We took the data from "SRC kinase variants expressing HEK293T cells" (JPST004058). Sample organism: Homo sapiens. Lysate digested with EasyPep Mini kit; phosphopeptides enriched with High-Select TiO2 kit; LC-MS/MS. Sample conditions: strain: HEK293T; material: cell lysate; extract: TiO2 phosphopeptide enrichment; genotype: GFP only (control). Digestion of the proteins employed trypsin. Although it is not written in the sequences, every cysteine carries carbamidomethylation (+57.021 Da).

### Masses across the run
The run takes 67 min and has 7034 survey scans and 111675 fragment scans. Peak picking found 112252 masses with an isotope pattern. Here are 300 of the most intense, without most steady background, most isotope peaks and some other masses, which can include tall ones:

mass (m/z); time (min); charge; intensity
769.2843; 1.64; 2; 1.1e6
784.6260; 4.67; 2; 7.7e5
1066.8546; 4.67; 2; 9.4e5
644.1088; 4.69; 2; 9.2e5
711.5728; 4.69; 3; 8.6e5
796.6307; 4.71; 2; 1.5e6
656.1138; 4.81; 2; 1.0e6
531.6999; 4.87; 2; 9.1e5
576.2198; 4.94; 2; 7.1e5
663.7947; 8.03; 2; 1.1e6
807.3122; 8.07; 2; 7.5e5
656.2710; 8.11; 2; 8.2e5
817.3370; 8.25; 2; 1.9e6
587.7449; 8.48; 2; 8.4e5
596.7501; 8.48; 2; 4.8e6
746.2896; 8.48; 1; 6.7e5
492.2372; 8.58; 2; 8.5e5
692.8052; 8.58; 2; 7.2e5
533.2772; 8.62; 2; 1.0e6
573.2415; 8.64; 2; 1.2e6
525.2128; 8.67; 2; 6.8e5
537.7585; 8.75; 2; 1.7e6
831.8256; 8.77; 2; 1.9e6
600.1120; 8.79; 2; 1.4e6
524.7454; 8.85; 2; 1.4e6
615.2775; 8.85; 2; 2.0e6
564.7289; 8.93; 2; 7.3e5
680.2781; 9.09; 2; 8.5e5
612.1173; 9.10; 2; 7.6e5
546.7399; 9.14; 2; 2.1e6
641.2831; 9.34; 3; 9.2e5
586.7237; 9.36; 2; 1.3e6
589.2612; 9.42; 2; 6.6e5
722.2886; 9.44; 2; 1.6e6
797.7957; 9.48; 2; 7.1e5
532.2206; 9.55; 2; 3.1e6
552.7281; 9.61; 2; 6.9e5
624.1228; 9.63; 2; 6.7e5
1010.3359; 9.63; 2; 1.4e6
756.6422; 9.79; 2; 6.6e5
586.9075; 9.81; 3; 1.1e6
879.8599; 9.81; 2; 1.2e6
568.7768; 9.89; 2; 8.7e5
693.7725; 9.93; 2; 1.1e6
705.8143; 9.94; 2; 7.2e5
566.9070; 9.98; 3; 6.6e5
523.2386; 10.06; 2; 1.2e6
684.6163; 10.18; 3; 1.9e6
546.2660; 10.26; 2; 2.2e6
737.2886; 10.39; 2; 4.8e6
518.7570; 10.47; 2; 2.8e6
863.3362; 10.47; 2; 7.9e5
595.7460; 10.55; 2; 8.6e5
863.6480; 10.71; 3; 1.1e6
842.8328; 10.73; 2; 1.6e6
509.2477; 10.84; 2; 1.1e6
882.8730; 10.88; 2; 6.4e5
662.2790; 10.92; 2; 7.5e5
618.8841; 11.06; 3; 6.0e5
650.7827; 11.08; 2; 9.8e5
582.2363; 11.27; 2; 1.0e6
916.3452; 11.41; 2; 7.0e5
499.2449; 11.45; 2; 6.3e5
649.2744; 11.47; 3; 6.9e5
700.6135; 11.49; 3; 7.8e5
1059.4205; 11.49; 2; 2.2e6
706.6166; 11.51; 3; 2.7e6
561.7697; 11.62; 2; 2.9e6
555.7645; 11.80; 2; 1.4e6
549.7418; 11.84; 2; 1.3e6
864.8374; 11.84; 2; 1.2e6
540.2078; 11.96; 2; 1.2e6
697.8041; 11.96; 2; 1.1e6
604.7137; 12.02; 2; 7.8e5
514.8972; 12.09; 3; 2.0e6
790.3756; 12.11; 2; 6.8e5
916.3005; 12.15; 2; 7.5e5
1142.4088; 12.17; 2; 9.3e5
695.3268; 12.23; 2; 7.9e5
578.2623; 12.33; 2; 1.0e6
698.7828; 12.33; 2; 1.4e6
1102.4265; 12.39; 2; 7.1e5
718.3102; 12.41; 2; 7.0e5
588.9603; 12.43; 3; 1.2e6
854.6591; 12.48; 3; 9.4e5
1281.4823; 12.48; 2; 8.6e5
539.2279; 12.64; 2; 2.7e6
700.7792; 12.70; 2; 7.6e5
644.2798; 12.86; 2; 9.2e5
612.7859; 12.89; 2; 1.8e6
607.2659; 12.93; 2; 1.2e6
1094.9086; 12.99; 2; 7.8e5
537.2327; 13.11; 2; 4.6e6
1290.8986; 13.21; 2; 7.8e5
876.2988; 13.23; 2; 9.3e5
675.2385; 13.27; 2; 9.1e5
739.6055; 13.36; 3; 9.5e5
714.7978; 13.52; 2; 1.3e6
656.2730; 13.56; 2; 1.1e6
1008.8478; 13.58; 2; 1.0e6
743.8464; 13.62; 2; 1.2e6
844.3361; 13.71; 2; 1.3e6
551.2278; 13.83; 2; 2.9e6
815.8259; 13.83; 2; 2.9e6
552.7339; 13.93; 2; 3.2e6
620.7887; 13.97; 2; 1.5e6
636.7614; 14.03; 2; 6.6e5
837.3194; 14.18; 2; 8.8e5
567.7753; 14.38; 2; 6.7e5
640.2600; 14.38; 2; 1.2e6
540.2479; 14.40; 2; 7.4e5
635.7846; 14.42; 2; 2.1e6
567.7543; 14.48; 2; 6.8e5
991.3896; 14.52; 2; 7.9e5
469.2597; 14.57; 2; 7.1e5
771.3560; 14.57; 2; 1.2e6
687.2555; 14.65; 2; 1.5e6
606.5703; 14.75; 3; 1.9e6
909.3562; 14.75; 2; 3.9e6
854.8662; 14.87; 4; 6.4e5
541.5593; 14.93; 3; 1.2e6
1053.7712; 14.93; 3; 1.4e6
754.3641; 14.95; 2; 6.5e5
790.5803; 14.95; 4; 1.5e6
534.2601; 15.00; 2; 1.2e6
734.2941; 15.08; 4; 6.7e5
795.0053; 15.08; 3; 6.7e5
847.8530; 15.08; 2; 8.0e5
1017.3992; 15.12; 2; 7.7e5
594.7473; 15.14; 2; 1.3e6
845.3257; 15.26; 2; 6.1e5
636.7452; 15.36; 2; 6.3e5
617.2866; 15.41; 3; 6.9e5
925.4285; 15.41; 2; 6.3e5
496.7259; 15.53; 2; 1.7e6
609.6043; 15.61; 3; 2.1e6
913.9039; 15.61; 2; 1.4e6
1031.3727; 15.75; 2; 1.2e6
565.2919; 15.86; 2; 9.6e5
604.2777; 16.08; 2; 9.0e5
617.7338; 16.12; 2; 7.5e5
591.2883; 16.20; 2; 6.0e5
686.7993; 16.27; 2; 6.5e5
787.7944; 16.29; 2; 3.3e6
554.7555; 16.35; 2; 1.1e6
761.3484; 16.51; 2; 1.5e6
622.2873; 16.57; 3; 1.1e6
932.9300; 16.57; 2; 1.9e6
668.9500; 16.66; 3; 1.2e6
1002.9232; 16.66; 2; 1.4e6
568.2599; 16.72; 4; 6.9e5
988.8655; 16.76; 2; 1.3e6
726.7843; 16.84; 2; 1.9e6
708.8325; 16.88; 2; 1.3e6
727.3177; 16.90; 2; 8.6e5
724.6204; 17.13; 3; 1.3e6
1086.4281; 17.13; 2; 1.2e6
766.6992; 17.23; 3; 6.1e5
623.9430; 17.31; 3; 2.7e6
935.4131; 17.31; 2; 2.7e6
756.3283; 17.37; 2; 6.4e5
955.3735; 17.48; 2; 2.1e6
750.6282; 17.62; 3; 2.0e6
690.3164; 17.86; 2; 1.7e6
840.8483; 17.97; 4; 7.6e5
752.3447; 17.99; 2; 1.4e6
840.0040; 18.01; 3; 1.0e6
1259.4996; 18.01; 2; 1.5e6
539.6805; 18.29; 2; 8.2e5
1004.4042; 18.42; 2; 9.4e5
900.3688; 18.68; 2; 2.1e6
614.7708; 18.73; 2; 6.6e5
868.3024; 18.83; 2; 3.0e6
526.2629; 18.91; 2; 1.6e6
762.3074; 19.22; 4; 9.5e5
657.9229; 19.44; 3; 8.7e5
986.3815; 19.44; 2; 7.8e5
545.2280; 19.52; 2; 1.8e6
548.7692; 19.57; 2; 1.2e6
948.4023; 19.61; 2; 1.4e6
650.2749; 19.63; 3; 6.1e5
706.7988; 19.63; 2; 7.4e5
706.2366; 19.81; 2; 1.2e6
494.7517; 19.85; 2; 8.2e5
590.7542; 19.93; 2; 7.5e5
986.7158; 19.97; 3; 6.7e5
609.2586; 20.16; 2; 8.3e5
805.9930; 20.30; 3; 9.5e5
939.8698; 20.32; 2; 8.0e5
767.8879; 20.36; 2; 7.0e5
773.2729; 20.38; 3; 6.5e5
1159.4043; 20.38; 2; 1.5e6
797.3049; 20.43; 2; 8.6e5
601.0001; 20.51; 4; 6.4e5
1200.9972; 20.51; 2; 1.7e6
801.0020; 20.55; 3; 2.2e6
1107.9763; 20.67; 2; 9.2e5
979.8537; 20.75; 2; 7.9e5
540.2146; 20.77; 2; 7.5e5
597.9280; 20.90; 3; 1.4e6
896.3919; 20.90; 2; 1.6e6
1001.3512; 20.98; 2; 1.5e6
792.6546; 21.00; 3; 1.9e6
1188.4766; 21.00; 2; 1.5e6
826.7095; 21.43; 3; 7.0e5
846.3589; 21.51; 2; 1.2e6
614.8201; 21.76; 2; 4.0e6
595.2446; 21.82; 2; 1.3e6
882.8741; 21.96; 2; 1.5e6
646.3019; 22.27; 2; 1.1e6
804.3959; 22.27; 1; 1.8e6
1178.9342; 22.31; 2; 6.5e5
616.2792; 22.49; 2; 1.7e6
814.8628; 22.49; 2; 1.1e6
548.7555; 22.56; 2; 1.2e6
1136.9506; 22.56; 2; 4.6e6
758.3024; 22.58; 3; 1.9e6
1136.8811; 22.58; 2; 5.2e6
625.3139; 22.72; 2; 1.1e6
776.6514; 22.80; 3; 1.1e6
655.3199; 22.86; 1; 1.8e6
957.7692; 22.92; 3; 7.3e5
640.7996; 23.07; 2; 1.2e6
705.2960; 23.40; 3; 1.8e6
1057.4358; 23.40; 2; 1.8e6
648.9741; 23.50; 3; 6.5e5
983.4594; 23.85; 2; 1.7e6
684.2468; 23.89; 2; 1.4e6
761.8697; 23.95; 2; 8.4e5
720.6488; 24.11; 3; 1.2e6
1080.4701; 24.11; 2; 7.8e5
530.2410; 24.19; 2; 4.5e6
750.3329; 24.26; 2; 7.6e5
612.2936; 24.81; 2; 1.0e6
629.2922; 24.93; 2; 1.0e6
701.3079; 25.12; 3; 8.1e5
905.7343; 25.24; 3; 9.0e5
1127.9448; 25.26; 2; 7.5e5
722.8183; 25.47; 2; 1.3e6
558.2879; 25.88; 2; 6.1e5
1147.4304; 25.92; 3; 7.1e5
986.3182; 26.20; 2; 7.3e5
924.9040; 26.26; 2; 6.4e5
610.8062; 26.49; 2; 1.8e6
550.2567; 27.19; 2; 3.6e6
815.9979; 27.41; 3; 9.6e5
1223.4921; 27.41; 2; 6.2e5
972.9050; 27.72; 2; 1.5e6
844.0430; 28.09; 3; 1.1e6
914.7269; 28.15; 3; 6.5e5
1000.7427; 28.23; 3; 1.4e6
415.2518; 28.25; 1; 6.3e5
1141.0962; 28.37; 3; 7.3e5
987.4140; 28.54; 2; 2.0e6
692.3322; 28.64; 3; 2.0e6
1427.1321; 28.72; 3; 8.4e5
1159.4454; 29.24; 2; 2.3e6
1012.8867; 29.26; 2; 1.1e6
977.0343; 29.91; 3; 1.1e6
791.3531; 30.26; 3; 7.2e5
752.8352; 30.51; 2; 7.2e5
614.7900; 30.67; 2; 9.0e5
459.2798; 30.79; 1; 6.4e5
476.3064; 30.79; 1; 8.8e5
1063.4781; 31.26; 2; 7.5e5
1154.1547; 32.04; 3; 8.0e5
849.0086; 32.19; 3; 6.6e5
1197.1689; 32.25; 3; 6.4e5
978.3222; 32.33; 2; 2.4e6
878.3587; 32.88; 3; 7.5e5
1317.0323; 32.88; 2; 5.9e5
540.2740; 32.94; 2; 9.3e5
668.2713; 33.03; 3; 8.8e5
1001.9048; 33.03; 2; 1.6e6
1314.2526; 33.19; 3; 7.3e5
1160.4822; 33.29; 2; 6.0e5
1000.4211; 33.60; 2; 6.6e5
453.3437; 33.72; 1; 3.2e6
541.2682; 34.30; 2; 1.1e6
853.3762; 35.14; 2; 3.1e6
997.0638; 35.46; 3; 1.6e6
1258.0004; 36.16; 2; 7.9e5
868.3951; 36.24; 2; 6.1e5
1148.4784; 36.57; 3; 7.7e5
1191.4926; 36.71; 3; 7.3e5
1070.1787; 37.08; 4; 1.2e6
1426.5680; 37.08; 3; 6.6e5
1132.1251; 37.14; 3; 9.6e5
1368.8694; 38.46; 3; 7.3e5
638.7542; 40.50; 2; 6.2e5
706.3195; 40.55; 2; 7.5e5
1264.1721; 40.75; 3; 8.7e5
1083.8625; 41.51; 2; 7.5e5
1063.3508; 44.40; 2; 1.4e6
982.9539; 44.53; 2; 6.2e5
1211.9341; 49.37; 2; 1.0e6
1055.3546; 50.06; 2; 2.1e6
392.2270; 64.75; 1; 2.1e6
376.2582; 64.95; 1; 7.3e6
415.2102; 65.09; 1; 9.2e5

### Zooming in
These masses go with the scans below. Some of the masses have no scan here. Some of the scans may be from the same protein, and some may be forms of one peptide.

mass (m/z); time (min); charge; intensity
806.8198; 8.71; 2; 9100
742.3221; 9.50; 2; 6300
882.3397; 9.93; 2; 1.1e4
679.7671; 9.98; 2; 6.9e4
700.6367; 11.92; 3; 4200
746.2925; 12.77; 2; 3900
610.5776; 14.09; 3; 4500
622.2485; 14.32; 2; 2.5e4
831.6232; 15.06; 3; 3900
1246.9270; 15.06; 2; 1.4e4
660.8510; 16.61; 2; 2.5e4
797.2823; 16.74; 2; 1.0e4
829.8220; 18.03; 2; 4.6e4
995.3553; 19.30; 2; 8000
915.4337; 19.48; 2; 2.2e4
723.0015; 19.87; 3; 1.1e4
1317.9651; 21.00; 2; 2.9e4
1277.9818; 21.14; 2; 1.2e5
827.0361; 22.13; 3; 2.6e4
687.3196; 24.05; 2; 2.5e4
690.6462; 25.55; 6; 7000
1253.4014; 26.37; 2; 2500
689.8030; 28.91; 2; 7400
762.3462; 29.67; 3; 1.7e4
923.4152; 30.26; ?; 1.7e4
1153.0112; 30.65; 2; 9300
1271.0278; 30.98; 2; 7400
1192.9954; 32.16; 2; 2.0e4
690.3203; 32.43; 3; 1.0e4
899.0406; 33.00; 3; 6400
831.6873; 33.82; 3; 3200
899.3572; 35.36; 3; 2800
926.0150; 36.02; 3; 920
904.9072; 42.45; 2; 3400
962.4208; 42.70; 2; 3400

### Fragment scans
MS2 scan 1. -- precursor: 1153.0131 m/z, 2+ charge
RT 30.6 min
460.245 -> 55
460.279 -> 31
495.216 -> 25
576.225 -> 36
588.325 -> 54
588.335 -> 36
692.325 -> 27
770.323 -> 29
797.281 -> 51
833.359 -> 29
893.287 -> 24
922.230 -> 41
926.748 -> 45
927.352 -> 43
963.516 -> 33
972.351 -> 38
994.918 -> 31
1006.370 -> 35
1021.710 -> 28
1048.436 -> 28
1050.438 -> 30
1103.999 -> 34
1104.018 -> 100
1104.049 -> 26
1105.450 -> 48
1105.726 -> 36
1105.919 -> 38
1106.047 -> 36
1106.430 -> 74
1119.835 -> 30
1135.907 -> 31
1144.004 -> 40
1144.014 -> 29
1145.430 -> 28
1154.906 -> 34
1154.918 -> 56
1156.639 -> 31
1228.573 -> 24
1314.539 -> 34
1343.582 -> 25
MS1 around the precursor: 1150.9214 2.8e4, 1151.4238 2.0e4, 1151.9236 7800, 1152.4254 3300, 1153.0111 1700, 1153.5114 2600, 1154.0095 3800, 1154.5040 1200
Assignment: VISDSESDIGGS[+79.9663]DVEFKPDTK
Certainty: 0.70
Runners-up: VISDSES[+79.9663]DIGGSDVEFKPDTK (prob. 0.10)
Marked peaks (first sequence):
- y4, 460.245
- y5, 588.335
- y8, 963.516
- b8, 833.359
- y18-NH3++, 994.918
- b14-H3PO4, 1343.582
- precursor-H3PO4++, 1104.018
- precursor-H2O++, 1144.004

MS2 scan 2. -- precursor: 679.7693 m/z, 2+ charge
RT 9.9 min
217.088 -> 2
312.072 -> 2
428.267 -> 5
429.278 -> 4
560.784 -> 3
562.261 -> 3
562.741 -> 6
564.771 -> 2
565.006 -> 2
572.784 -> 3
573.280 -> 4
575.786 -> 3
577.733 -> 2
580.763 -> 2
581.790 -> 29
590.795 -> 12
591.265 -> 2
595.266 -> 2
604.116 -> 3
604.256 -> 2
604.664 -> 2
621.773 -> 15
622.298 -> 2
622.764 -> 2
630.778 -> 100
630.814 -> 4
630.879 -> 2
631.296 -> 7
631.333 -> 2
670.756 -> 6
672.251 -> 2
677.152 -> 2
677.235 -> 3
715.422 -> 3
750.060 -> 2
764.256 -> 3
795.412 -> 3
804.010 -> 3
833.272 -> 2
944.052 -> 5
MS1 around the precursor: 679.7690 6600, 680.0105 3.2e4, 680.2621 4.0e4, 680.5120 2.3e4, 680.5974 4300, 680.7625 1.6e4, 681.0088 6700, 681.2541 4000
Assignment: HGSS[+79.9663]DISS[+79.9663]PRR
Certainty: 0.45
Runners-up: HGS[+79.9663]SDISS[+79.9663]PRR (prob. 0.35)
Marked peaks (first sequence):
- y3, 428.267
- y4, 595.266
- b6, 677.235
- b7, 764.256
- b8-H3PO4, 833.272
- precursor-H3PO4++, 630.778
- precursor-H2O++, 670.756

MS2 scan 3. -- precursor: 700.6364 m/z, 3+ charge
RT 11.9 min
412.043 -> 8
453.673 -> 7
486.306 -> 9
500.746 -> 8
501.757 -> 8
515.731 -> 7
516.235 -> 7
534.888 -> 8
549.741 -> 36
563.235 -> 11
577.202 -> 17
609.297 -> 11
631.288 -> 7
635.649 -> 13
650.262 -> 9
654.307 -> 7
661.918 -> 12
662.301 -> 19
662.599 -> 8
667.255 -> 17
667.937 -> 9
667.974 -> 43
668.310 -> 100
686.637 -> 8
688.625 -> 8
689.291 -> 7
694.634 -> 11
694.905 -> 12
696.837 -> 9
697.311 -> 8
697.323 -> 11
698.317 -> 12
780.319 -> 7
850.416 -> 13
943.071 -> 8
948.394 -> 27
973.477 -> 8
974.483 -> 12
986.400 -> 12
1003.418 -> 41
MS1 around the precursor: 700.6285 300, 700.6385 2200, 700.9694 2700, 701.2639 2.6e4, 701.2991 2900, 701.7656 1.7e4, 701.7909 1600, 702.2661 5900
Assignment: KAENPS[+79.9663]PRS[+79.9663]PSSQTPNSR
Certainty: 0.25
Runners-up: KAENPS[+79.9663]PRSPSSQT[+79.9663]PNSR (prob. 0.10); KAENPS[+79.9663]PRSPSS[+79.9663]QTPNSR (prob. 0.05)
Marked peaks (first sequence):
- y9, 973.477
- y12++, 697.311
- y17++, 986.400
- b6-H3PO4, 609.297
- precursor-H3PO4+++, 667.974
- precursor-H2O+++, 694.634
- precursor-H3PO4+++ iso1, 668.310

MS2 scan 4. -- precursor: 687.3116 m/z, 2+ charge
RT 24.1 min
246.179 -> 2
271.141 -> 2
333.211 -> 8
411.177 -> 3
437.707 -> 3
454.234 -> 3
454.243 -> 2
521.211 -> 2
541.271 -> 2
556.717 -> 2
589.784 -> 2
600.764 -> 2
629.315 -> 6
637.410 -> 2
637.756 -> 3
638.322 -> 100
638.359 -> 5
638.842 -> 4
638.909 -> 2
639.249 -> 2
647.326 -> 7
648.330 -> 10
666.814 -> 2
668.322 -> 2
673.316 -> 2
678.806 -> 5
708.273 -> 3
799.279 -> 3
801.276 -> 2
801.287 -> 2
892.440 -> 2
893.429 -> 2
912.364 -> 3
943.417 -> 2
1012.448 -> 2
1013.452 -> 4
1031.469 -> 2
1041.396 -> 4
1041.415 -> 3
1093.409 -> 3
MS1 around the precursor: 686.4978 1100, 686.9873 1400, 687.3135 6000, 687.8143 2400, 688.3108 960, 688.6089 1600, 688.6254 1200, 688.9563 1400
Assignment: RLDS[+79.9663]SCLESVK
Certainty: 0.65
Runners-up: RLDSS[+79.9663]CLESVK (prob. 0.30)
Marked peaks (first sequence):
- y2, 246.179
- y3, 333.211
- b5, 639.249
- b6, 799.279
- b7, 912.364
- b8, 1041.415
- b8++, 521.211
- b4-H3PO4, 454.243
- b5-H3PO4, 541.271
- b5-H3PO4++, 271.141
- b8-H3PO4, 943.417
- precursor-H3PO4++, 638.322
- precursor-NH3++, 678.806

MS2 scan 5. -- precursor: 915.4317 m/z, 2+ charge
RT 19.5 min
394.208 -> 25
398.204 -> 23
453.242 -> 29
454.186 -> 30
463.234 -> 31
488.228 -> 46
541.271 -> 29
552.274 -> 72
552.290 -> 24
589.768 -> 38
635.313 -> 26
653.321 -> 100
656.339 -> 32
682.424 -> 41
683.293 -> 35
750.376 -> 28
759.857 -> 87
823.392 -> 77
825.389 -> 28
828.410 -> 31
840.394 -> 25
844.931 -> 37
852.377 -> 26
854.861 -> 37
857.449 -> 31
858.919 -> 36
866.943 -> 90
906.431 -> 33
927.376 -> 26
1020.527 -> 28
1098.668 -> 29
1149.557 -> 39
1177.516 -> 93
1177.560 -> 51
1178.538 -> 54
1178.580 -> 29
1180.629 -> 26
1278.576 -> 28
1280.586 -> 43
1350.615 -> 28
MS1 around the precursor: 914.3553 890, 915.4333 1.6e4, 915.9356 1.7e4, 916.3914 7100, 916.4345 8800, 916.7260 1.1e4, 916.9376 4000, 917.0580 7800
Assignment: SPAGPAATPAQAQAAST[+79.9663]PR
Certainty: 0.50
Runners-up: SPAGPAATPAQAQAAS[+79.9663]TPR (prob. 0.40)
Marked peaks (first sequence):
- y11, 1177.516
- y12, 1278.576
- y17++, 823.392
- b7, 552.274
- b8, 653.321
- b9, 750.376
- b6-H2O, 463.234
- b8-H2O, 635.313
- precursor-H2O++, 906.431
- int PAGPA, 394.208
- int TPAQ, 398.204

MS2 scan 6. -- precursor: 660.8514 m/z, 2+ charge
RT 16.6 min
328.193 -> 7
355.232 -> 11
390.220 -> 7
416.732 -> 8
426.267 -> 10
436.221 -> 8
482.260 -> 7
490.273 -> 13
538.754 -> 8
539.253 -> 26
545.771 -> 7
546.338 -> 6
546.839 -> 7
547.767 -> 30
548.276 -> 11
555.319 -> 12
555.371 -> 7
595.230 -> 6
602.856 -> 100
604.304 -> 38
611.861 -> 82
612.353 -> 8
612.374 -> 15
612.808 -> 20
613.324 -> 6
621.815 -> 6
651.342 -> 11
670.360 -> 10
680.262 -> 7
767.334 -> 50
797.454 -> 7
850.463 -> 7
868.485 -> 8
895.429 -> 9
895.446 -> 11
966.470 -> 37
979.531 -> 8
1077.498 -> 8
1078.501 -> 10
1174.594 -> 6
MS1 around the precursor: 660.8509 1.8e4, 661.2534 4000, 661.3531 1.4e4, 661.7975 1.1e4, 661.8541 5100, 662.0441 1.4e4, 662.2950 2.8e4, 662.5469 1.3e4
Assignment: ILQAKPTSS[+79.9663]PAK
Certainty: 0.50
Runners-up: ILQAKPTS[+79.9663]SPAK (prob. 0.35); ILQAKPT[+79.9663]SSPAK (prob. 0.15)
Marked peaks (first sequence):
- y7, 767.334
- y8, 895.429
- y9, 966.470
- y10++, 547.767
- y11++, 604.304
- b3, 355.232
- b4, 426.267
- b11, 1174.594
- y8-H3PO4, 797.454
- y9-H3PO4, 868.485
- y10-NH3, 1077.498
- y10-H2O++, 538.754
- y10-NH3++, 539.253
- y11-H3PO4++, 555.319
- precursor-H3PO4++, 611.861
- y10-NH3 iso1, 1078.501

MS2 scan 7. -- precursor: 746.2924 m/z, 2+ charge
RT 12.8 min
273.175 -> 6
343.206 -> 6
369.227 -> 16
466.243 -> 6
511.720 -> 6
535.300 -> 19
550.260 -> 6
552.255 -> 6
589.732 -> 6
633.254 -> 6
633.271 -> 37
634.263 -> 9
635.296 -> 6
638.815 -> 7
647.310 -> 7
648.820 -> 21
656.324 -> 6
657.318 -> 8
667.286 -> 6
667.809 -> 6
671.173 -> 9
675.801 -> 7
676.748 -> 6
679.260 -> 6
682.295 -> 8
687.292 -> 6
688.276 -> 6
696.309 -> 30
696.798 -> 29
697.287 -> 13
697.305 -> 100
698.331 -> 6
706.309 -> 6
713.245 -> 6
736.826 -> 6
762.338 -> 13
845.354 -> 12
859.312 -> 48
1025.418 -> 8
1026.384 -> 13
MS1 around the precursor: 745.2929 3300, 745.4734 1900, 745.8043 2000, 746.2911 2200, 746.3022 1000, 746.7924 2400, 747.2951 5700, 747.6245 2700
Assignment: ARHDS[+79.9663]PDPS[+79.9663]PPR
Certainty: 0.90
Marked peaks:
- y3, 369.227
- y5, 633.271
- y7, 845.354
- b7, 859.312
- y5-H3PO4, 535.300
- precursor-H3PO4++, 697.305

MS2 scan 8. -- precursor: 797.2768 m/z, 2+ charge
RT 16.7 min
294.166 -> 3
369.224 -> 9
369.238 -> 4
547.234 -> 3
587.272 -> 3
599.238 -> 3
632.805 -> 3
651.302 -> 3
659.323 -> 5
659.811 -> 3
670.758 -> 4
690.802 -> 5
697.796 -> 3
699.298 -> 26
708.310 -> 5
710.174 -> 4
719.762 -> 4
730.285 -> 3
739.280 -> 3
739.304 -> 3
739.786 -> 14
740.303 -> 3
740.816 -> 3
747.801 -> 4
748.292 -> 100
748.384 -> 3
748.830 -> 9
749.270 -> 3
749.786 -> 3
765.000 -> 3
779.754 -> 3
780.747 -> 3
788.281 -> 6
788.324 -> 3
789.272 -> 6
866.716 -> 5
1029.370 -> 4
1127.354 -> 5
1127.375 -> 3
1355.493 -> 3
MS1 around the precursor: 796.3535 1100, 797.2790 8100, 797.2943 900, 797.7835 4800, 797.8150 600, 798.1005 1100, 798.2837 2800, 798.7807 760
Assignment: no peptide assigned

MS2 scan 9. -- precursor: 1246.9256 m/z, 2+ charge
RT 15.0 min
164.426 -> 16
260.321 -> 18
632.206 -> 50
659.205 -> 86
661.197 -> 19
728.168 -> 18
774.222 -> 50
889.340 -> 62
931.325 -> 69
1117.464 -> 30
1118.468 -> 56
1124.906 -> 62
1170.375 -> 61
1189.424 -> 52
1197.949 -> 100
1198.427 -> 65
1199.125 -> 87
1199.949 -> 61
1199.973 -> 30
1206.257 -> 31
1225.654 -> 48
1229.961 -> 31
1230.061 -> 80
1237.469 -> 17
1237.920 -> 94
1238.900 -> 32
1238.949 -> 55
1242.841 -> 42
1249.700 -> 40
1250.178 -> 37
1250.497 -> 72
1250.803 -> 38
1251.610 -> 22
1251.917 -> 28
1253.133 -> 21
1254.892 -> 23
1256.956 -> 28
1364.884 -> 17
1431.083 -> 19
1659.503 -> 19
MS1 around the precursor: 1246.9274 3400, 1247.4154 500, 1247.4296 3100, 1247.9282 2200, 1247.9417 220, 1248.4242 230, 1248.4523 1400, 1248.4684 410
Assignment: DEEEEKEVENEDEDDDDS[+79.9663]DK
Certainty: 0.90
Marked peaks:
- y6, 774.222
- y15++, 931.325
- y18++, 1124.906
- y19++, 1189.424
- b5, 632.206
- b7, 889.340
- b9, 1117.464
- precursor-H3PO4++, 1197.949
- precursor-H2O++, 1237.920

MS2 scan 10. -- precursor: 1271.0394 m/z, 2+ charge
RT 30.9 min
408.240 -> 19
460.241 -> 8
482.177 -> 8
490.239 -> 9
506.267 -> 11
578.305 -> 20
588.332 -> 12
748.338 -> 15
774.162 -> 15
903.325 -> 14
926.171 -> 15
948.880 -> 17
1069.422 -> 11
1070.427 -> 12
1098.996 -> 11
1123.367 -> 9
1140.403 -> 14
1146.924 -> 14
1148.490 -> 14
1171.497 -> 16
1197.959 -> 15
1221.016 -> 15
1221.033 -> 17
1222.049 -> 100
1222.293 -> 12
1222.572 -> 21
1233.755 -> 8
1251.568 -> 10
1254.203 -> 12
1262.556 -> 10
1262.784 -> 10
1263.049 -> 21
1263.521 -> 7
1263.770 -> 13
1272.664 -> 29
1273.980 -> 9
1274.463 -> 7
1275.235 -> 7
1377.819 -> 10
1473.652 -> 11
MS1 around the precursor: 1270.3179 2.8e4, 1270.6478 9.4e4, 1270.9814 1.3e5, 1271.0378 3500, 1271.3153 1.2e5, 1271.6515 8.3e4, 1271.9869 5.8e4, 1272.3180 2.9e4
Assignment: RVISDSES[+79.9663]DIGGS[+79.9663]DVEFKPDTK
Certainty: 0.20
Runners-up: RVIS[+79.9663]DSESDIGGS[+79.9663]DVEFKPDTK (prob. 0.20); RVISDS[+79.9663]ESDIGGS[+79.9663]DVEFKPDTK (prob. 0.15)
Marked peaks (first sequence):
- y4, 460.241
- y5, 588.332
- b9, 1069.422
- precursor-H3PO4++, 1222.049
- b9 iso1, 1070.427

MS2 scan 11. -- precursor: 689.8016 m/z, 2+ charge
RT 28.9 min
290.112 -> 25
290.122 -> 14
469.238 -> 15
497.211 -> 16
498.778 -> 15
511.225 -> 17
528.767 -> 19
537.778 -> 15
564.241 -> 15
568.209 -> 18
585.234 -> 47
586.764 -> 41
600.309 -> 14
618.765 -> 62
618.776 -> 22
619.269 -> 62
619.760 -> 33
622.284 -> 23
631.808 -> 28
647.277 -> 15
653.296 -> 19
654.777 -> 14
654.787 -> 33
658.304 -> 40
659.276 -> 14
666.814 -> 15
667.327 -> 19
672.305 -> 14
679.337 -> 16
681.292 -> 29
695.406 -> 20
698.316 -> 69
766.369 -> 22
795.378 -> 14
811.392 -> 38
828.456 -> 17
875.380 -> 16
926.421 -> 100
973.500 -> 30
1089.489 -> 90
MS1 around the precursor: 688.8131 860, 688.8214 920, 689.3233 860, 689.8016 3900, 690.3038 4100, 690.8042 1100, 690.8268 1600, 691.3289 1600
Assignment: AAM[+15.9949]YDIISS[+79.9663]PSK
Certainty: 0.65
Runners-up: AAM[+15.9949]YDIISSPS[+79.9663]K (prob. 0.25); AAM[+15.9949]YDIIS[+79.9663]SPSK (prob. 0.10)
Marked peaks (first sequence):
- y5, 585.234
- y6, 698.316
- y7, 811.392
- y8, 926.421
- y9, 1089.489
- y10++, 618.765
- b3, 290.112
- b5, 568.209
- b6, 681.292
- y8-H3PO4, 828.456
- y10-CH4SO++, 586.764
- a6, 653.296
- y10++ iso1, 619.269

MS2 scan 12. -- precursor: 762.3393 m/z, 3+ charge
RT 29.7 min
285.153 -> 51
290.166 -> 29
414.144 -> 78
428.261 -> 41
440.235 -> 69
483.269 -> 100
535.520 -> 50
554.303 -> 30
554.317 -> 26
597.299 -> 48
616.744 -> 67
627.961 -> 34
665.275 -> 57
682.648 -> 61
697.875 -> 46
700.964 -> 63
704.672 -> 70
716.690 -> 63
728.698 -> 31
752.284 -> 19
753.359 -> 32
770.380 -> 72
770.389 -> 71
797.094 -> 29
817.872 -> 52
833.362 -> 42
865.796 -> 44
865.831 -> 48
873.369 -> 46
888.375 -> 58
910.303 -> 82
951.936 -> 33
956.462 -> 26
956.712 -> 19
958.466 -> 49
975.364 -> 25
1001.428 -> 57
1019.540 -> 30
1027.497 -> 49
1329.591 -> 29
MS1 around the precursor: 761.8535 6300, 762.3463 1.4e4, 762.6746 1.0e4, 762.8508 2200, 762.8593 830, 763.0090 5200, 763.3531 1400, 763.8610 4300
Assignment: AAAAPGASPS[+79.9663]PGGDAAWSEAGPGPR
Certainty: 0.85
Marked peaks:
- y5, 483.269
- y6, 554.303
- y8, 770.380
- y9, 956.462
- y10, 1027.497
- y18++, 888.375
- b4, 285.153
- b8, 597.299
- y8-NH3, 753.359
- y21-H3PO4++, 951.936

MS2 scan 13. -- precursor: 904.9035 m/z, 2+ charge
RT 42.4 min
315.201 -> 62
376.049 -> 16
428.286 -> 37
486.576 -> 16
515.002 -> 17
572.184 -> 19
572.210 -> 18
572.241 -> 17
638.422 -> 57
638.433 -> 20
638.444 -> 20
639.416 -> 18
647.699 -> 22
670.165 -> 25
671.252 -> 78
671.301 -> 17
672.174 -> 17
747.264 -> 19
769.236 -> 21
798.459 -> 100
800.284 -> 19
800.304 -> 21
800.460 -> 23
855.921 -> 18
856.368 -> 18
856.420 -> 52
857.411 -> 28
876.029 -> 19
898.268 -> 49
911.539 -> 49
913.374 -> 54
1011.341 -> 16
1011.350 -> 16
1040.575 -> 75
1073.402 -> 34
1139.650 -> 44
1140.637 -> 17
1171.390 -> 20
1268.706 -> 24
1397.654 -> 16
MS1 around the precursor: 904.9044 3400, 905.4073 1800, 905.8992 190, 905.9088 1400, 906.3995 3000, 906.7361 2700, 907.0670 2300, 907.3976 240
Assignment: S[+79.9663]DEEEVELCPILPAK
Certainty: 0.99
Marked peaks:
- y3, 315.201
- y4, 428.286
- y6, 638.422
- y7, 798.459
- y8, 911.539
- y9, 1040.575
- y10, 1139.650
- y11, 1268.706
- b5, 670.165
- b6, 769.236
- b7, 898.268
- b8, 1011.350
- b9, 1171.390
- b5-H3PO4, 572.184
- b6-H3PO4, 671.252
- b7-H3PO4, 800.304
- b8-H3PO4, 913.374
- b9-H3PO4, 1073.402
- precursor-H3PO4++, 855.921

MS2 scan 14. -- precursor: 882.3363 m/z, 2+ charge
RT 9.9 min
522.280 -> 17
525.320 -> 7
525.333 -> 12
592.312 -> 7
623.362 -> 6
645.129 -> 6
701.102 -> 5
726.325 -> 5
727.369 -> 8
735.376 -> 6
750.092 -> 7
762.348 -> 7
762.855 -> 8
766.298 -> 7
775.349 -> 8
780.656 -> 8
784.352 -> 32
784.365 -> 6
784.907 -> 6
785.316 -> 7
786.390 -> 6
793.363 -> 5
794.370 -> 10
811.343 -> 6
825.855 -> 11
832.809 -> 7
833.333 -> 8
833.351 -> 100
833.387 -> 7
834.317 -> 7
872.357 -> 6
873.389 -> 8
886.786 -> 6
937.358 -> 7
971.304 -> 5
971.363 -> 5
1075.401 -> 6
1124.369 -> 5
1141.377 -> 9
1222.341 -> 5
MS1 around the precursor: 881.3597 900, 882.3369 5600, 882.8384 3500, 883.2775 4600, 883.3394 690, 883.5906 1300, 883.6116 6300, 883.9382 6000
Assignment: IRHDS[+79.9663]S[+79.9663]DTS[+79.9663]PPRR
Certainty: 0.30
Runners-up: IRHDS[+79.9663]SDT[+79.9663]S[+79.9663]PPRR (prob. 0.10); IRHDSS[+79.9663]DT[+79.9663]S[+79.9663]PPRR (prob. 0.10)
Marked peaks (first sequence):
- y4, 525.320
- y6, 793.363
- y8, 1075.401
- b4, 522.280
- b7, 971.304
- b9-H3PO4, 1141.377
- precursor-H3PO4++, 833.351

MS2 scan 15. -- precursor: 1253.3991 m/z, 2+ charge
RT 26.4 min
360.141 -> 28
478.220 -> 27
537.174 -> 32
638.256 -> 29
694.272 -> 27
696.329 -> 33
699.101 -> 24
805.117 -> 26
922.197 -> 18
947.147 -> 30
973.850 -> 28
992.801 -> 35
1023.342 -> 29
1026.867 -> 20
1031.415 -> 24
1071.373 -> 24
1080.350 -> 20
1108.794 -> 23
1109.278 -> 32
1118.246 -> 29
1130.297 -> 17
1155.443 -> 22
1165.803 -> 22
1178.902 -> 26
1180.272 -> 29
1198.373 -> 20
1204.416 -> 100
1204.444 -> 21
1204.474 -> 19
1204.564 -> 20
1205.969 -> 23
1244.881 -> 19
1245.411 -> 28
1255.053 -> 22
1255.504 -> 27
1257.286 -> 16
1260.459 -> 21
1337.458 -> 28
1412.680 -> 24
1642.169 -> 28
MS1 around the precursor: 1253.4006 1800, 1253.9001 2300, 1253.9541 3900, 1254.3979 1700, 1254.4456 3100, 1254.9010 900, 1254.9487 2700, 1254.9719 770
Assignment: YAEIS[+79.9663]S[+79.9663]DEDNDS[+79.9663]DEAFESSR
Certainty: 0.35
Marked peaks:
- y4, 478.220
- y6, 696.329
- precursor-H3PO4++, 1204.416
- precursor-NH3++, 1244.881

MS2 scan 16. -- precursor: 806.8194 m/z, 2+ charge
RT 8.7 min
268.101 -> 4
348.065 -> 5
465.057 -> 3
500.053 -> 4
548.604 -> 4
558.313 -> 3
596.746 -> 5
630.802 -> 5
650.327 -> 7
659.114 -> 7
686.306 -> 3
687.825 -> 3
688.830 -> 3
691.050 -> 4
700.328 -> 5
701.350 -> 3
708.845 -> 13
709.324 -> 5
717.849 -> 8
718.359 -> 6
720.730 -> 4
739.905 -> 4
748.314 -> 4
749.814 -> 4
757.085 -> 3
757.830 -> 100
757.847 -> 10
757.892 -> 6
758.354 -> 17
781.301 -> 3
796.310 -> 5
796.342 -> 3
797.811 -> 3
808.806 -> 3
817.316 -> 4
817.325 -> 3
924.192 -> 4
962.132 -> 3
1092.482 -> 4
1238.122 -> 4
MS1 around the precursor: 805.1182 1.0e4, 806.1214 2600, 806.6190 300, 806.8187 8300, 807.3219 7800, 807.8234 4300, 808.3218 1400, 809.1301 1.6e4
Assignment: SGS[+79.9663]RGRDS[+79.9663]PYQSR
Certainty: 0.30
Runners-up: S[+79.9663]GSRGRDS[+79.9663]PYQSR (prob. 0.30)
Marked peaks (first sequence):
- y5, 650.327
- y6, 817.325
- b7, 796.310
- precursor-H3PO4++, 757.830
- precursor-H2O++, 797.811

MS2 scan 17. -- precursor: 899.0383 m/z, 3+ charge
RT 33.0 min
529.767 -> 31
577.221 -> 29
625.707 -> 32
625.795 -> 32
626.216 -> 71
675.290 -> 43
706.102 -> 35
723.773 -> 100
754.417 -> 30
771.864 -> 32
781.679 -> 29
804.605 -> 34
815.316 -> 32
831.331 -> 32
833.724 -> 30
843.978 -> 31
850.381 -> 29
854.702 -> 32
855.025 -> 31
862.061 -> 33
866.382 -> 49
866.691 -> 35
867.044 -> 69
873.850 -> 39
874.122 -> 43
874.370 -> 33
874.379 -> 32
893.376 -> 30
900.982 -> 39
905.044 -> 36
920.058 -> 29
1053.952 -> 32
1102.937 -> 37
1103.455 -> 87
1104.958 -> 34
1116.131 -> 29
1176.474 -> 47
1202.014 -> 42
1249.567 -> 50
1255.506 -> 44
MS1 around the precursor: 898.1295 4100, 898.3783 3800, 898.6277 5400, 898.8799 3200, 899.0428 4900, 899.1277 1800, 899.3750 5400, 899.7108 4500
Assignment: NAASFPLRS[+79.9663]PQPVCS[+79.9663]PAGSEGT[+79.9663]PK
Certainty: 0.25
Runners-up: NAASFPLRS[+79.9663]PQPVCS[+79.9663]PAGS[+79.9663]EGTPK (prob. 0.25); NAASFPLRS[+79.9663]PQPVCSPAGS[+79.9663]EGT[+79.9663]PK (prob. 0.05)
Marked peaks (first sequence):
- y11++, 625.707
- y13++, 723.773
- y19++, 1102.937
- y20++, 1176.474
- y22++, 1255.506
- b11, 1249.567
- y19-H3PO4++, 1053.952
- precursor-H3PO4+++, 866.382

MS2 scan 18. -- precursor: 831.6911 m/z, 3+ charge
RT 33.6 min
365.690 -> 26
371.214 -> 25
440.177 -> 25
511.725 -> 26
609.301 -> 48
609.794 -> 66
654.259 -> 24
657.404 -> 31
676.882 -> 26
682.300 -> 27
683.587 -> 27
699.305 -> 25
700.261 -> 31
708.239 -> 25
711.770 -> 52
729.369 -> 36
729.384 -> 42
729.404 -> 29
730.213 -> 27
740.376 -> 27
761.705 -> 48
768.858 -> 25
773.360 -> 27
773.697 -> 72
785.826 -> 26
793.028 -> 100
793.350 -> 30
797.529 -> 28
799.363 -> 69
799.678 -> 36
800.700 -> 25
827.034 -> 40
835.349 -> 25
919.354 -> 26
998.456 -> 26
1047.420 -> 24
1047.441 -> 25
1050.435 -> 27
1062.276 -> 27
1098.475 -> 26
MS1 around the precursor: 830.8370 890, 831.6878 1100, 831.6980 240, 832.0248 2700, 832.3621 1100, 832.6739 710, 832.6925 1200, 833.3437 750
Assignment: none found

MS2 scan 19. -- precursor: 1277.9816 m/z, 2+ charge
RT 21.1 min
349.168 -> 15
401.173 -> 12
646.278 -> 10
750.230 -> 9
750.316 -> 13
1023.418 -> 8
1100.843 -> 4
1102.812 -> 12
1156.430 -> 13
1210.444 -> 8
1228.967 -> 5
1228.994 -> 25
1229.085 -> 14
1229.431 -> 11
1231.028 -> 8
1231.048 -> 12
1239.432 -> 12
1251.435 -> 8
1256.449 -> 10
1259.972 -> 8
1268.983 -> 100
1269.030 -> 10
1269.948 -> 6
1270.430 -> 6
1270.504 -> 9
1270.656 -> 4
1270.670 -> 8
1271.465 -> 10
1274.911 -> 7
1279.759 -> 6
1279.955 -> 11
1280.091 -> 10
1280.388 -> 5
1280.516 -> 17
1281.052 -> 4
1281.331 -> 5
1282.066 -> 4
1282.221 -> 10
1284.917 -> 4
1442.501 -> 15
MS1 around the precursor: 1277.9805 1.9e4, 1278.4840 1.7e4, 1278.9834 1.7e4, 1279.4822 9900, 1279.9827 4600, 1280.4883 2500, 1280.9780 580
Assignment: ERDS[+79.9663]ELSDTDSGCCLGQSESDK
Certainty: 0.25
Runners-up: ERDSELS[+79.9663]DTDSGCCLGQSESDK (prob. 0.25); ERDSELSDT[+79.9663]DSGCCLGQSESDK (prob. 0.05); ERDSELSDTDS[+79.9663]GCCLGQSESDK (prob. 0.05)
Marked peaks (first sequence):
- y3, 349.168
- y7, 750.316
- b3, 401.173
- b10-H2O, 1210.444
- precursor-H3PO4++, 1228.994
- precursor-H2O++, 1268.983

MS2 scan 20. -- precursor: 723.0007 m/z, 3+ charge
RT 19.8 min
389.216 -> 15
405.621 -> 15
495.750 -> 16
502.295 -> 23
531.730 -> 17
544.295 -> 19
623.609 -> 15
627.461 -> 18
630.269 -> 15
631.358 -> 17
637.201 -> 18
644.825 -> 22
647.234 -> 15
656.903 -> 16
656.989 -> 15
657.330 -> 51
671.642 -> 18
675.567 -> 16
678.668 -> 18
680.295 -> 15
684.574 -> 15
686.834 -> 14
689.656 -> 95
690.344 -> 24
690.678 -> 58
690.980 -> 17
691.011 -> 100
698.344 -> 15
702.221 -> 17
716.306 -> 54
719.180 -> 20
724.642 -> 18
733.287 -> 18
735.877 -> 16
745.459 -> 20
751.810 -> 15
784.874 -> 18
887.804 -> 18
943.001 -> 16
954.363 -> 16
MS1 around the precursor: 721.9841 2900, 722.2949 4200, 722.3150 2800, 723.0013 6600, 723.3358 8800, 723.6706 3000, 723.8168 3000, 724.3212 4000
Assignment: GKGS[+79.9663]LGSQGAKDEPEEELQK
Certainty: 0.45
Runners-up: GKGSLGS[+79.9663]QGAKDEPEEELQK (prob. 0.15)
Marked peaks (first sequence):
- y12++, 686.834
- precursor-H3PO4+++, 690.344
- precursor-H3PO4+++ iso1, 690.678
- precursor-H3PO4+++ iso2, 691.011

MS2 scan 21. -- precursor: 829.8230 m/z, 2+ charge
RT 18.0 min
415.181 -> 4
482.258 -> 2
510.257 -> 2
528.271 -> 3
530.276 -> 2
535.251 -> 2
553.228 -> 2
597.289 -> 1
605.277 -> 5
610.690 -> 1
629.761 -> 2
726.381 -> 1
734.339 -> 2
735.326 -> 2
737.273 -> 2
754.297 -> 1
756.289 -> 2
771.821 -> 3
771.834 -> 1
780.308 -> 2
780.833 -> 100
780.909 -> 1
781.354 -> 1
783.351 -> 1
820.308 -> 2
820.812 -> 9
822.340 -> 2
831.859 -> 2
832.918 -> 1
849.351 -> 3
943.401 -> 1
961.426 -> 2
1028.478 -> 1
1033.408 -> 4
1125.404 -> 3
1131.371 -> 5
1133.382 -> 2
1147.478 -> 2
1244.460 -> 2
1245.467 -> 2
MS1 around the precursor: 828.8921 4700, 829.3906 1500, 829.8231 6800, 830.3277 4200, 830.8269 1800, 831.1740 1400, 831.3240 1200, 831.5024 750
Assignment: HDGRESFES[+79.9663]EEEK
Certainty: 0.30
Runners-up: HDGRES[+79.9663]FESEEEK (prob. 0.15)
Marked peaks (first sequence):
- b7++, 415.181
- b9, 1125.404
- precursor-H3PO4++, 780.833
- precursor-H2O++, 820.812

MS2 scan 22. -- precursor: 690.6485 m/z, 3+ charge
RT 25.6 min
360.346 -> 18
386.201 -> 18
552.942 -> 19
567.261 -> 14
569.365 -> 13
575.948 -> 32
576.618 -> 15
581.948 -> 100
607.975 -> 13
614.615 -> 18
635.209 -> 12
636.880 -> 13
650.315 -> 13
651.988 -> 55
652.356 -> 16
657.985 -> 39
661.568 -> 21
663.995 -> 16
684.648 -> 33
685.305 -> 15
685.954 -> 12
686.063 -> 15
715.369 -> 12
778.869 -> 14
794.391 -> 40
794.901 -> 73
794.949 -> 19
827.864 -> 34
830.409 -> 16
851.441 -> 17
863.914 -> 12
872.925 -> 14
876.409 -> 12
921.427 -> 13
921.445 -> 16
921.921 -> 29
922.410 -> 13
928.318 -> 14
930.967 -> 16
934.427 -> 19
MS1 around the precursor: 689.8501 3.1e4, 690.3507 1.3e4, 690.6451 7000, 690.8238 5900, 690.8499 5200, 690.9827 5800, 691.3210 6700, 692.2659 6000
Assignment: LDSS[+79.9663]PSVSSTLAAKDDPDGK
Certainty: 0.45
Runners-up: LDS[+79.9663]SPSVSSTLAAKDDPDGK (prob. 0.10)
Marked peaks (first sequence):
- y16++, 794.391
- y18++, 921.427
- b16++, 827.864
- b16-H3PO4++, 778.869
- precursor-H3PO4+++, 657.985
- precursor-H2O+++, 684.648
- y18++ iso1, 921.921

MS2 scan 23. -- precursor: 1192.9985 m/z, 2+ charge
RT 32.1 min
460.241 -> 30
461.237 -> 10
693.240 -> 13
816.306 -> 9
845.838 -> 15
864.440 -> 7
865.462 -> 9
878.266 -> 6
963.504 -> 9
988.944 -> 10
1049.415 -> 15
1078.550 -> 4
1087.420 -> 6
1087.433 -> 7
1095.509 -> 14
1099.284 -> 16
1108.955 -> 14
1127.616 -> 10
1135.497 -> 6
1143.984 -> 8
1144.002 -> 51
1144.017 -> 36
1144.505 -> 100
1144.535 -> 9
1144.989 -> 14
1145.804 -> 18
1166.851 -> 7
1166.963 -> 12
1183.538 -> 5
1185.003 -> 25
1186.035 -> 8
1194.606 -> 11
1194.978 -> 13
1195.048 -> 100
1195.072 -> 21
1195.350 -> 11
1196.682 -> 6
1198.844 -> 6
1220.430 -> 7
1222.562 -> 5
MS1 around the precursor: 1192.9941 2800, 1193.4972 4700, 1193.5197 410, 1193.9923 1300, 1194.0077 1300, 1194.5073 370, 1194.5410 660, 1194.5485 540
Assignment: VIS[+79.9663]DSESDIGGS[+79.9663]DVEFKPDTK
Certainty: 0.15
Runners-up: VIS[+79.9663]DSES[+79.9663]DIGGSDVEFKPDTK (prob. 0.15); VIS[+79.9663]DS[+79.9663]ESDIGGSDVEFKPDTK (prob. 0.10); VISDSES[+79.9663]DIGGS[+79.9663]DVEFKPDTK (prob. 0.10)
Marked peaks (first sequence):
- y4, 460.241
- y7, 864.440
- y8, 963.504
- y9, 1078.550
- b6-H2O, 693.240
- precursor-H3PO4++, 1144.002
- precursor-H3PO4++ iso1, 1144.505

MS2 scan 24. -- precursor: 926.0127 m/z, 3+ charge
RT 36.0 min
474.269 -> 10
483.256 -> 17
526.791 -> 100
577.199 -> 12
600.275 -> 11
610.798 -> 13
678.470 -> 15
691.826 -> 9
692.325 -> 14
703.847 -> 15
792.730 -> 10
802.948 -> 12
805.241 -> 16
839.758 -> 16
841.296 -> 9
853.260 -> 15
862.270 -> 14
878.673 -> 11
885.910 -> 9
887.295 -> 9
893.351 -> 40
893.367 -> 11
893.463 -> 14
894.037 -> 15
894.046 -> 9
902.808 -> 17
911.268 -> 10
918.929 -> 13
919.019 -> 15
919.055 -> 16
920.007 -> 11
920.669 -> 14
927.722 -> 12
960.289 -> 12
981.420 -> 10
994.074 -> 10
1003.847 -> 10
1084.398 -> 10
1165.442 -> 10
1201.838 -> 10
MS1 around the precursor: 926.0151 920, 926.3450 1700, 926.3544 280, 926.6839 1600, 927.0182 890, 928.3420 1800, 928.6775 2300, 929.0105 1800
Assignment: no confident match

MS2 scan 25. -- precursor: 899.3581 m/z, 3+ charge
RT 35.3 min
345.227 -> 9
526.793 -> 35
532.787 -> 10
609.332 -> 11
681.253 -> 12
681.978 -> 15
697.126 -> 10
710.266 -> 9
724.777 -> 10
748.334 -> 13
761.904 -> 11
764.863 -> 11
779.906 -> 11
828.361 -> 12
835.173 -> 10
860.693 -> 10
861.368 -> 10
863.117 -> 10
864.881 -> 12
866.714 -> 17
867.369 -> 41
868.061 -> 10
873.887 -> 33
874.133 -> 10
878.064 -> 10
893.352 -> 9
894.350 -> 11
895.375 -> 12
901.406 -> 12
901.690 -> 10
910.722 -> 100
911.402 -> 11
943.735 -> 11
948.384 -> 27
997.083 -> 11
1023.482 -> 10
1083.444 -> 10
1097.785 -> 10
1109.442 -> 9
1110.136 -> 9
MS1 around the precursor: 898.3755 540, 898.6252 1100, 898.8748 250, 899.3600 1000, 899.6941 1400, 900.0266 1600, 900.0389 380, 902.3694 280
Assignment: NRS[+79.9663]PSDSDMEDYS[+79.9663]PPPSLSEVAR
Certainty: 0.15
Runners-up: NRS[+79.9663]PSDS[+79.9663]DMEDYSPPPSLSEVAR (prob. 0.05); NRS[+79.9663]PS[+79.9663]DSDMEDYSPPPSLSEVAR (prob. 0.05); NRSPSDS[+79.9663]DMEDYS[+79.9663]PPPSLSEVAR (prob. 0.05)
Marked peaks (first sequence):
- y3, 345.227
- y10++, 526.793
- y14-H3PO4++, 764.863
- precursor-H3PO4+++, 866.714
- precursor-H2O+++, 893.352

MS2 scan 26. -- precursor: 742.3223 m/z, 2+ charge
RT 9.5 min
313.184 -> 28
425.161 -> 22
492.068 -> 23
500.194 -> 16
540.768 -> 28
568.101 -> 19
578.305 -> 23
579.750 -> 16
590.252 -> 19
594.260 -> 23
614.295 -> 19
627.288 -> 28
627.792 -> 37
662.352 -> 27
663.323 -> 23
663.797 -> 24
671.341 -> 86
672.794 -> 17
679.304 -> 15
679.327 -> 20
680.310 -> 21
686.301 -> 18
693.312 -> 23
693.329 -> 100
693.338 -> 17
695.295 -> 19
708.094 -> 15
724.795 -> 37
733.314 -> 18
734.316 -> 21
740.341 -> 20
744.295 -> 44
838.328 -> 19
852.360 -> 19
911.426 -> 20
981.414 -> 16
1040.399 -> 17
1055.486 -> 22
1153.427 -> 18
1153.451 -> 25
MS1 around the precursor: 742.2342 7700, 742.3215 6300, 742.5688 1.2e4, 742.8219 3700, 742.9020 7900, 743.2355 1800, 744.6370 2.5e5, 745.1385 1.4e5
Assignment: GTEETKS[+79.9663]PENPSK
Certainty: 0.85
Marked peaks:
- y6, 671.341
- y7, 838.328
- b10, 1153.451
- y3-H2O, 313.184
- y10-NH3++, 590.252
- y11-H3PO4++, 614.295
- b5-H2O, 500.194
- precursor-H3PO4++, 693.329
- precursor-H2O++, 733.314

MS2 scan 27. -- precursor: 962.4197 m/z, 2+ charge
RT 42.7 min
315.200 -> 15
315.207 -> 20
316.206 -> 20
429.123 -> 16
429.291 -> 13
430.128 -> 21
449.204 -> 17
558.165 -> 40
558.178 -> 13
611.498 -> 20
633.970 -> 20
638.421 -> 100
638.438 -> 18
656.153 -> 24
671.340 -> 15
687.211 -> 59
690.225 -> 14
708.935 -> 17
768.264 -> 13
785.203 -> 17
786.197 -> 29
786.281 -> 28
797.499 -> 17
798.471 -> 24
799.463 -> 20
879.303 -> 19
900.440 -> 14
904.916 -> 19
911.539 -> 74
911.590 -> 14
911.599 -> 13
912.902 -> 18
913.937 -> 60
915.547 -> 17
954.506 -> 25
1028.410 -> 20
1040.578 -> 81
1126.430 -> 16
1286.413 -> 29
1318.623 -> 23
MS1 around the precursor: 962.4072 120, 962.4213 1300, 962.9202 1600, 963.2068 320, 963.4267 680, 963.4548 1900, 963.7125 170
Relative to scan 13, this peptide measures about 115.03 Da heavier. Shared peaks include that scan's y3, y6, y8 and y9. Shifted by that mass: that scan's b5 to 785.203 (b6 here), b9 to 1286.413 (b10 here).
Assignment: DS[+79.9663]DEEEVELCPILPAK
Certainty: 0.99
Marked peaks:
- y3, 315.200
- y6, 638.421
- y8, 911.539
- y9, 1040.578
- y15++, 904.916
- b5, 656.153
- b6, 785.203
- b10, 1286.413
- b4-H3PO4, 429.123
- b5-H3PO4, 558.165
- b6-H3PO4, 687.211
- b7-H3PO4, 786.281
- b9-H3PO4, 1028.410

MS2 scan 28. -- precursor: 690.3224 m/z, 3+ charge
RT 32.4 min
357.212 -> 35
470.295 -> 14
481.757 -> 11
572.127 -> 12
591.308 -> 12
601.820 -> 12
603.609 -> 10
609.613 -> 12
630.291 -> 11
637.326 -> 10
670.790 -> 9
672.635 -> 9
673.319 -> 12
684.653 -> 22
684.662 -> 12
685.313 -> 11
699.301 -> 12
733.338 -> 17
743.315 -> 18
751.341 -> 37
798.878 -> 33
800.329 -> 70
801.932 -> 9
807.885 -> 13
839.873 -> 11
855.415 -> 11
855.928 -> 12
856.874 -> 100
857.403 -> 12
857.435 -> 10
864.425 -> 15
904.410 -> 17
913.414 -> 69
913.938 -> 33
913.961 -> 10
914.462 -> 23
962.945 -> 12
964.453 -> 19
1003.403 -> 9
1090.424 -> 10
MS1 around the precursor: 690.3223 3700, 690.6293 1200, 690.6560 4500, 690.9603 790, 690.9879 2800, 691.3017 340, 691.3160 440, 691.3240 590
Assignment: GSVILDSGHLSTAS[+79.9663]SSDDLK
Certainty: 0.30
Runners-up: GSVILDSGHLSTASS[+79.9663]SDDLK (prob. 0.30); GSVILDSGHLSTASSS[+79.9663]DDLK (prob. 0.20); GSVILDSGHLST[+79.9663]ASSSDDLK (prob. 0.05)
Marked peaks (first sequence):
- y9, 1003.403
- y10, 1090.424
- y12++, 670.790
- y13++, 699.301
- y15++, 800.329
- y16++, 856.874
- y17++, 913.414
- y18++, 962.945
- b4, 357.212
- b5, 470.295
- y7-H3PO4, 733.338
- y15-H3PO4++, 751.341
- y16-H3PO4++, 807.885
- y17-H3PO4++, 864.425
- y17-H2O++, 904.410
- y18-H3PO4++, 913.961
- b17-H3PO4++, 798.878
- precursor-NH3+++, 684.653

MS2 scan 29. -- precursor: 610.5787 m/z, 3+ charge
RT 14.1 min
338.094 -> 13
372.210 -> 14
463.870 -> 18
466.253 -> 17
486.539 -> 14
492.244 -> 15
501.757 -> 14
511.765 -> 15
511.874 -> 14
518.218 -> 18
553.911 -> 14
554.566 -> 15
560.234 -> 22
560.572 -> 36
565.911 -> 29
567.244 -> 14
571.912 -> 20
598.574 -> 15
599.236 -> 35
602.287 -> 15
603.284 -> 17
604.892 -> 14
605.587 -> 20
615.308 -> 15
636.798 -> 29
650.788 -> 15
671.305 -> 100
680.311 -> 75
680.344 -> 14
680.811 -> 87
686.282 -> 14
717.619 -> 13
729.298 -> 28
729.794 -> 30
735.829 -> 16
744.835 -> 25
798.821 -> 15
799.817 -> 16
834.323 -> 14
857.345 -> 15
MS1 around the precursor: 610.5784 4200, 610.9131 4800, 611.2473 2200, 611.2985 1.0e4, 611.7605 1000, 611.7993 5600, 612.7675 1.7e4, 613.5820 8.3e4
Assignment: ENESS[+79.9663]DSEEEVSRPR
Certainty: 0.70
Runners-up: ENES[+79.9663]SDSEEEVSRPR (prob. 0.10); ENESSDSEEEVS[+79.9663]RPR (prob. 0.05)
Marked peaks (first sequence):
- y6++, 372.210
- y10++, 602.287
- y12++, 729.298
- y12+++, 486.539
- y8-H2O++, 492.244
- y11-H3PO4++, 636.798
- y12-H3PO4++, 680.311
- y13-H3PO4++, 744.835
- precursor-NH3+++, 604.892
- y12-H3PO4++ iso1, 680.811
- y12++ iso1, 729.794

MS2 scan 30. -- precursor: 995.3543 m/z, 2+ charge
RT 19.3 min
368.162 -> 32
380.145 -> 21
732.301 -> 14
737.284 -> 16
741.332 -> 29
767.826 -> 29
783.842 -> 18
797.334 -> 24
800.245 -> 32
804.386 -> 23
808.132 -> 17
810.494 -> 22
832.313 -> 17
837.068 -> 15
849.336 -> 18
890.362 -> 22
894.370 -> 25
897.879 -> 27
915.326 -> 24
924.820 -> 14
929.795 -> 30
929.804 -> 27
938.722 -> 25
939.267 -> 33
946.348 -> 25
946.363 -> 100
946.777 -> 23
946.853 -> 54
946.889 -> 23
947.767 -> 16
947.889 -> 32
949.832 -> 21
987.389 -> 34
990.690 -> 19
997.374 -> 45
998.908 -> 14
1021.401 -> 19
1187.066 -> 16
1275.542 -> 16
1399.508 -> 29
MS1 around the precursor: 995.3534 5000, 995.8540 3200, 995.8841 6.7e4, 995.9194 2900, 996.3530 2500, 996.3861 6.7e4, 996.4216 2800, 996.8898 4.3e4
Assignment: no peptide assigned

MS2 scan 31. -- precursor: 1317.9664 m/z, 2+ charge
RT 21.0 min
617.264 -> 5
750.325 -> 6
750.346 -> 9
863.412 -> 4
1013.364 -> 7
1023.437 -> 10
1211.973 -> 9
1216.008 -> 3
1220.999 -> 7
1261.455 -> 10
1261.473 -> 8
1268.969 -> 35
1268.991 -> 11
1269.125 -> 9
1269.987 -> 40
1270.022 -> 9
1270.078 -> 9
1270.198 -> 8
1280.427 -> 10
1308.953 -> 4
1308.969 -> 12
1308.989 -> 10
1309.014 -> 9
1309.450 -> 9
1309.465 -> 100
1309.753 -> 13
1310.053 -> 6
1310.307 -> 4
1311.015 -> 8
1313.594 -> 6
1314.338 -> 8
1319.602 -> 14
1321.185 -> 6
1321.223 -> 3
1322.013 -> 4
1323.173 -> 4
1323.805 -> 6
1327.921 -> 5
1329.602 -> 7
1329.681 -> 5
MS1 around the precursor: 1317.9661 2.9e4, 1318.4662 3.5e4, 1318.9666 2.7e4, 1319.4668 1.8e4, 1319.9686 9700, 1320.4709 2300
Assignment: ERDSELS[+79.9663]DTDS[+79.9663]GCCLGQSESDK
Certainty: 0.25
Runners-up: ERDSELS[+79.9663]DT[+79.9663]DSGCCLGQSESDK (prob. 0.10); ERDSELSDT[+79.9663]DS[+79.9663]GCCLGQSESDK (prob. 0.10); ERDS[+79.9663]ELSDTDS[+79.9663]GCCLGQSESDK (prob. 0.10)
Marked peaks (first sequence):
- y7, 750.325
- y8, 863.412
- y9, 1023.437
- b5, 617.264
- precursor-H3PO4++, 1268.969
- precursor-H2O++, 1308.953
- precursor-NH3++, 1309.450

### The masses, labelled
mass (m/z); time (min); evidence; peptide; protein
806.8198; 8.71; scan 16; SGS[+79.9663]RGRDS[+79.9663]PYQSR (only a guess); SRSF9, if the peptide is right
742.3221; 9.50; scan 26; GTEETKS[+79.9663]PENPSK; ALG13
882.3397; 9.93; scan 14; IRHDS[+79.9663]S[+79.9663]DTS[+79.9663]PPRR (only a guess); BUD13, if the peptide is right
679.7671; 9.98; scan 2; HGSS[+79.9663]DISS[+79.9663]PRR (site uncertain); BUD13
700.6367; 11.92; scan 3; KAENPS[+79.9663]PRS[+79.9663]PSSQTPNSR (only a guess); DTL, if the peptide is right
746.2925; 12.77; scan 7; ARHDS[+79.9663]PDPS[+79.9663]PPR; BUD13
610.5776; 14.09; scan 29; ENESS[+79.9663]DSEEEVSRPR (site uncertain); NIPBL
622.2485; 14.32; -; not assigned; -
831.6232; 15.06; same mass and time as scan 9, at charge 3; DEEEEKEVENEDEDDDDS[+79.9663]DK; BCCIP
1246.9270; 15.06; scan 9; DEEEEKEVENEDEDDDDS[+79.9663]DK; BCCIP
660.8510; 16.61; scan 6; ILQAKPTSS[+79.9663]PAK (site uncertain); TCOF1
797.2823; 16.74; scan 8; not assigned; -
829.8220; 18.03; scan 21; HDGRESFES[+79.9663]EEEK (only a guess); ZCCHC2, if the peptide is right
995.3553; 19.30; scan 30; not assigned; -
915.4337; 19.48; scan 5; SPAGPAATPAQAQAAST[+79.9663]PR (site uncertain); TCOF1
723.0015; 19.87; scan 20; GKGS[+79.9663]LGSQGAKDEPEEELQK (only a guess); TCOF1, if the peptide is right
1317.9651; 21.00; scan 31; ERDSELS[+79.9663]DTDS[+79.9663]GCCLGQSESDK (only a guess); UHRF1, if the peptide is right
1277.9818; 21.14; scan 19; ERDS[+79.9663]ELSDTDSGCCLGQSESDK (only a guess); UHRF1, if the peptide is right
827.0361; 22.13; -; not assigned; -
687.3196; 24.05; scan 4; RLDS[+79.9663]SCLESVK (site uncertain); DTL
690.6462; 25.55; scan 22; LDSS[+79.9663]PSVSSTLAAKDDPDGK (only a guess); TCOF1, if the peptide is right
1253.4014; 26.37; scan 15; YAEIS[+79.9663]S[+79.9663]DEDNDS[+79.9663]DEAFESSR (only a guess); NIPBL, if the peptide is right
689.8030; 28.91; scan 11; AAM[+15.9949]YDIISS[+79.9663]PSK (site uncertain); NIPBL
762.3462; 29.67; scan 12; AAAAPGASPS[+79.9663]PGGDAAWSEAGPGPR; MSH6
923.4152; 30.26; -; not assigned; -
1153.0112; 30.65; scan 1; VISDSESDIGGS[+79.9663]DVEFKPDTK (uncertain); MSH6, if the peptide is right
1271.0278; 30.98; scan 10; RVISDSES[+79.9663]DIGGS[+79.9663]DVEFKPDTK (only a guess); MSH6, if the peptide is right
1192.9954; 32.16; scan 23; VIS[+79.9663]DSESDIGGS[+79.9663]DVEFKPDTK (only a guess); MSH6, if the peptide is right
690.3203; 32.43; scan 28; GSVILDSGHLSTAS[+79.9663]SSDDLK (site uncertain); MYO18A
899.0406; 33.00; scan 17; NAASFPLRS[+79.9663]PQPVCS[+79.9663]PAGSEGT[+79.9663]PK (only a guess); NIPBL, if the peptide is right
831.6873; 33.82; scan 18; not assigned; -
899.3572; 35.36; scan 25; NRS[+79.9663]PSDSDMEDYS[+79.9663]PPPSLSEVAR (only a guess); NIPBL, if the peptide is right
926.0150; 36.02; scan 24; not assigned; -
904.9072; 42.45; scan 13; S[+79.9663]DEEEVELCPILPAK; NPM3
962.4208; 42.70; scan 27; DS[+79.9663]DEEEVELCPILPAK; NPM3

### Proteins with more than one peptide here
- Scans 2 and 7: 2 peptides of BUD13 homolog (BUD13, Q9BRD0). These scans cover residues 193-204 and 233-243 of its 619 residues. Scan 14 may belong here too.
- Scans 5 and 6: 2 peptides of Treacle protein (TCOF1, Q13428). These scans cover residues 575-586 and 967-985 of its 1488 residues. Scans 20 and 22 may belong here too.
- Scans 11 and 29: 2 peptides of Nipped-B-like protein (NIPBL, Q6KC79). These scans cover residues 342-353 and 2487-2501 of its 2804 residues. Scans 15, 17 and 25 may belong here too.
- Scans 13 and 27: 2 peptides of Nucleoplasmin-3 (NPM3, O75607). These scans cover residues 157-172 of its 178 residues.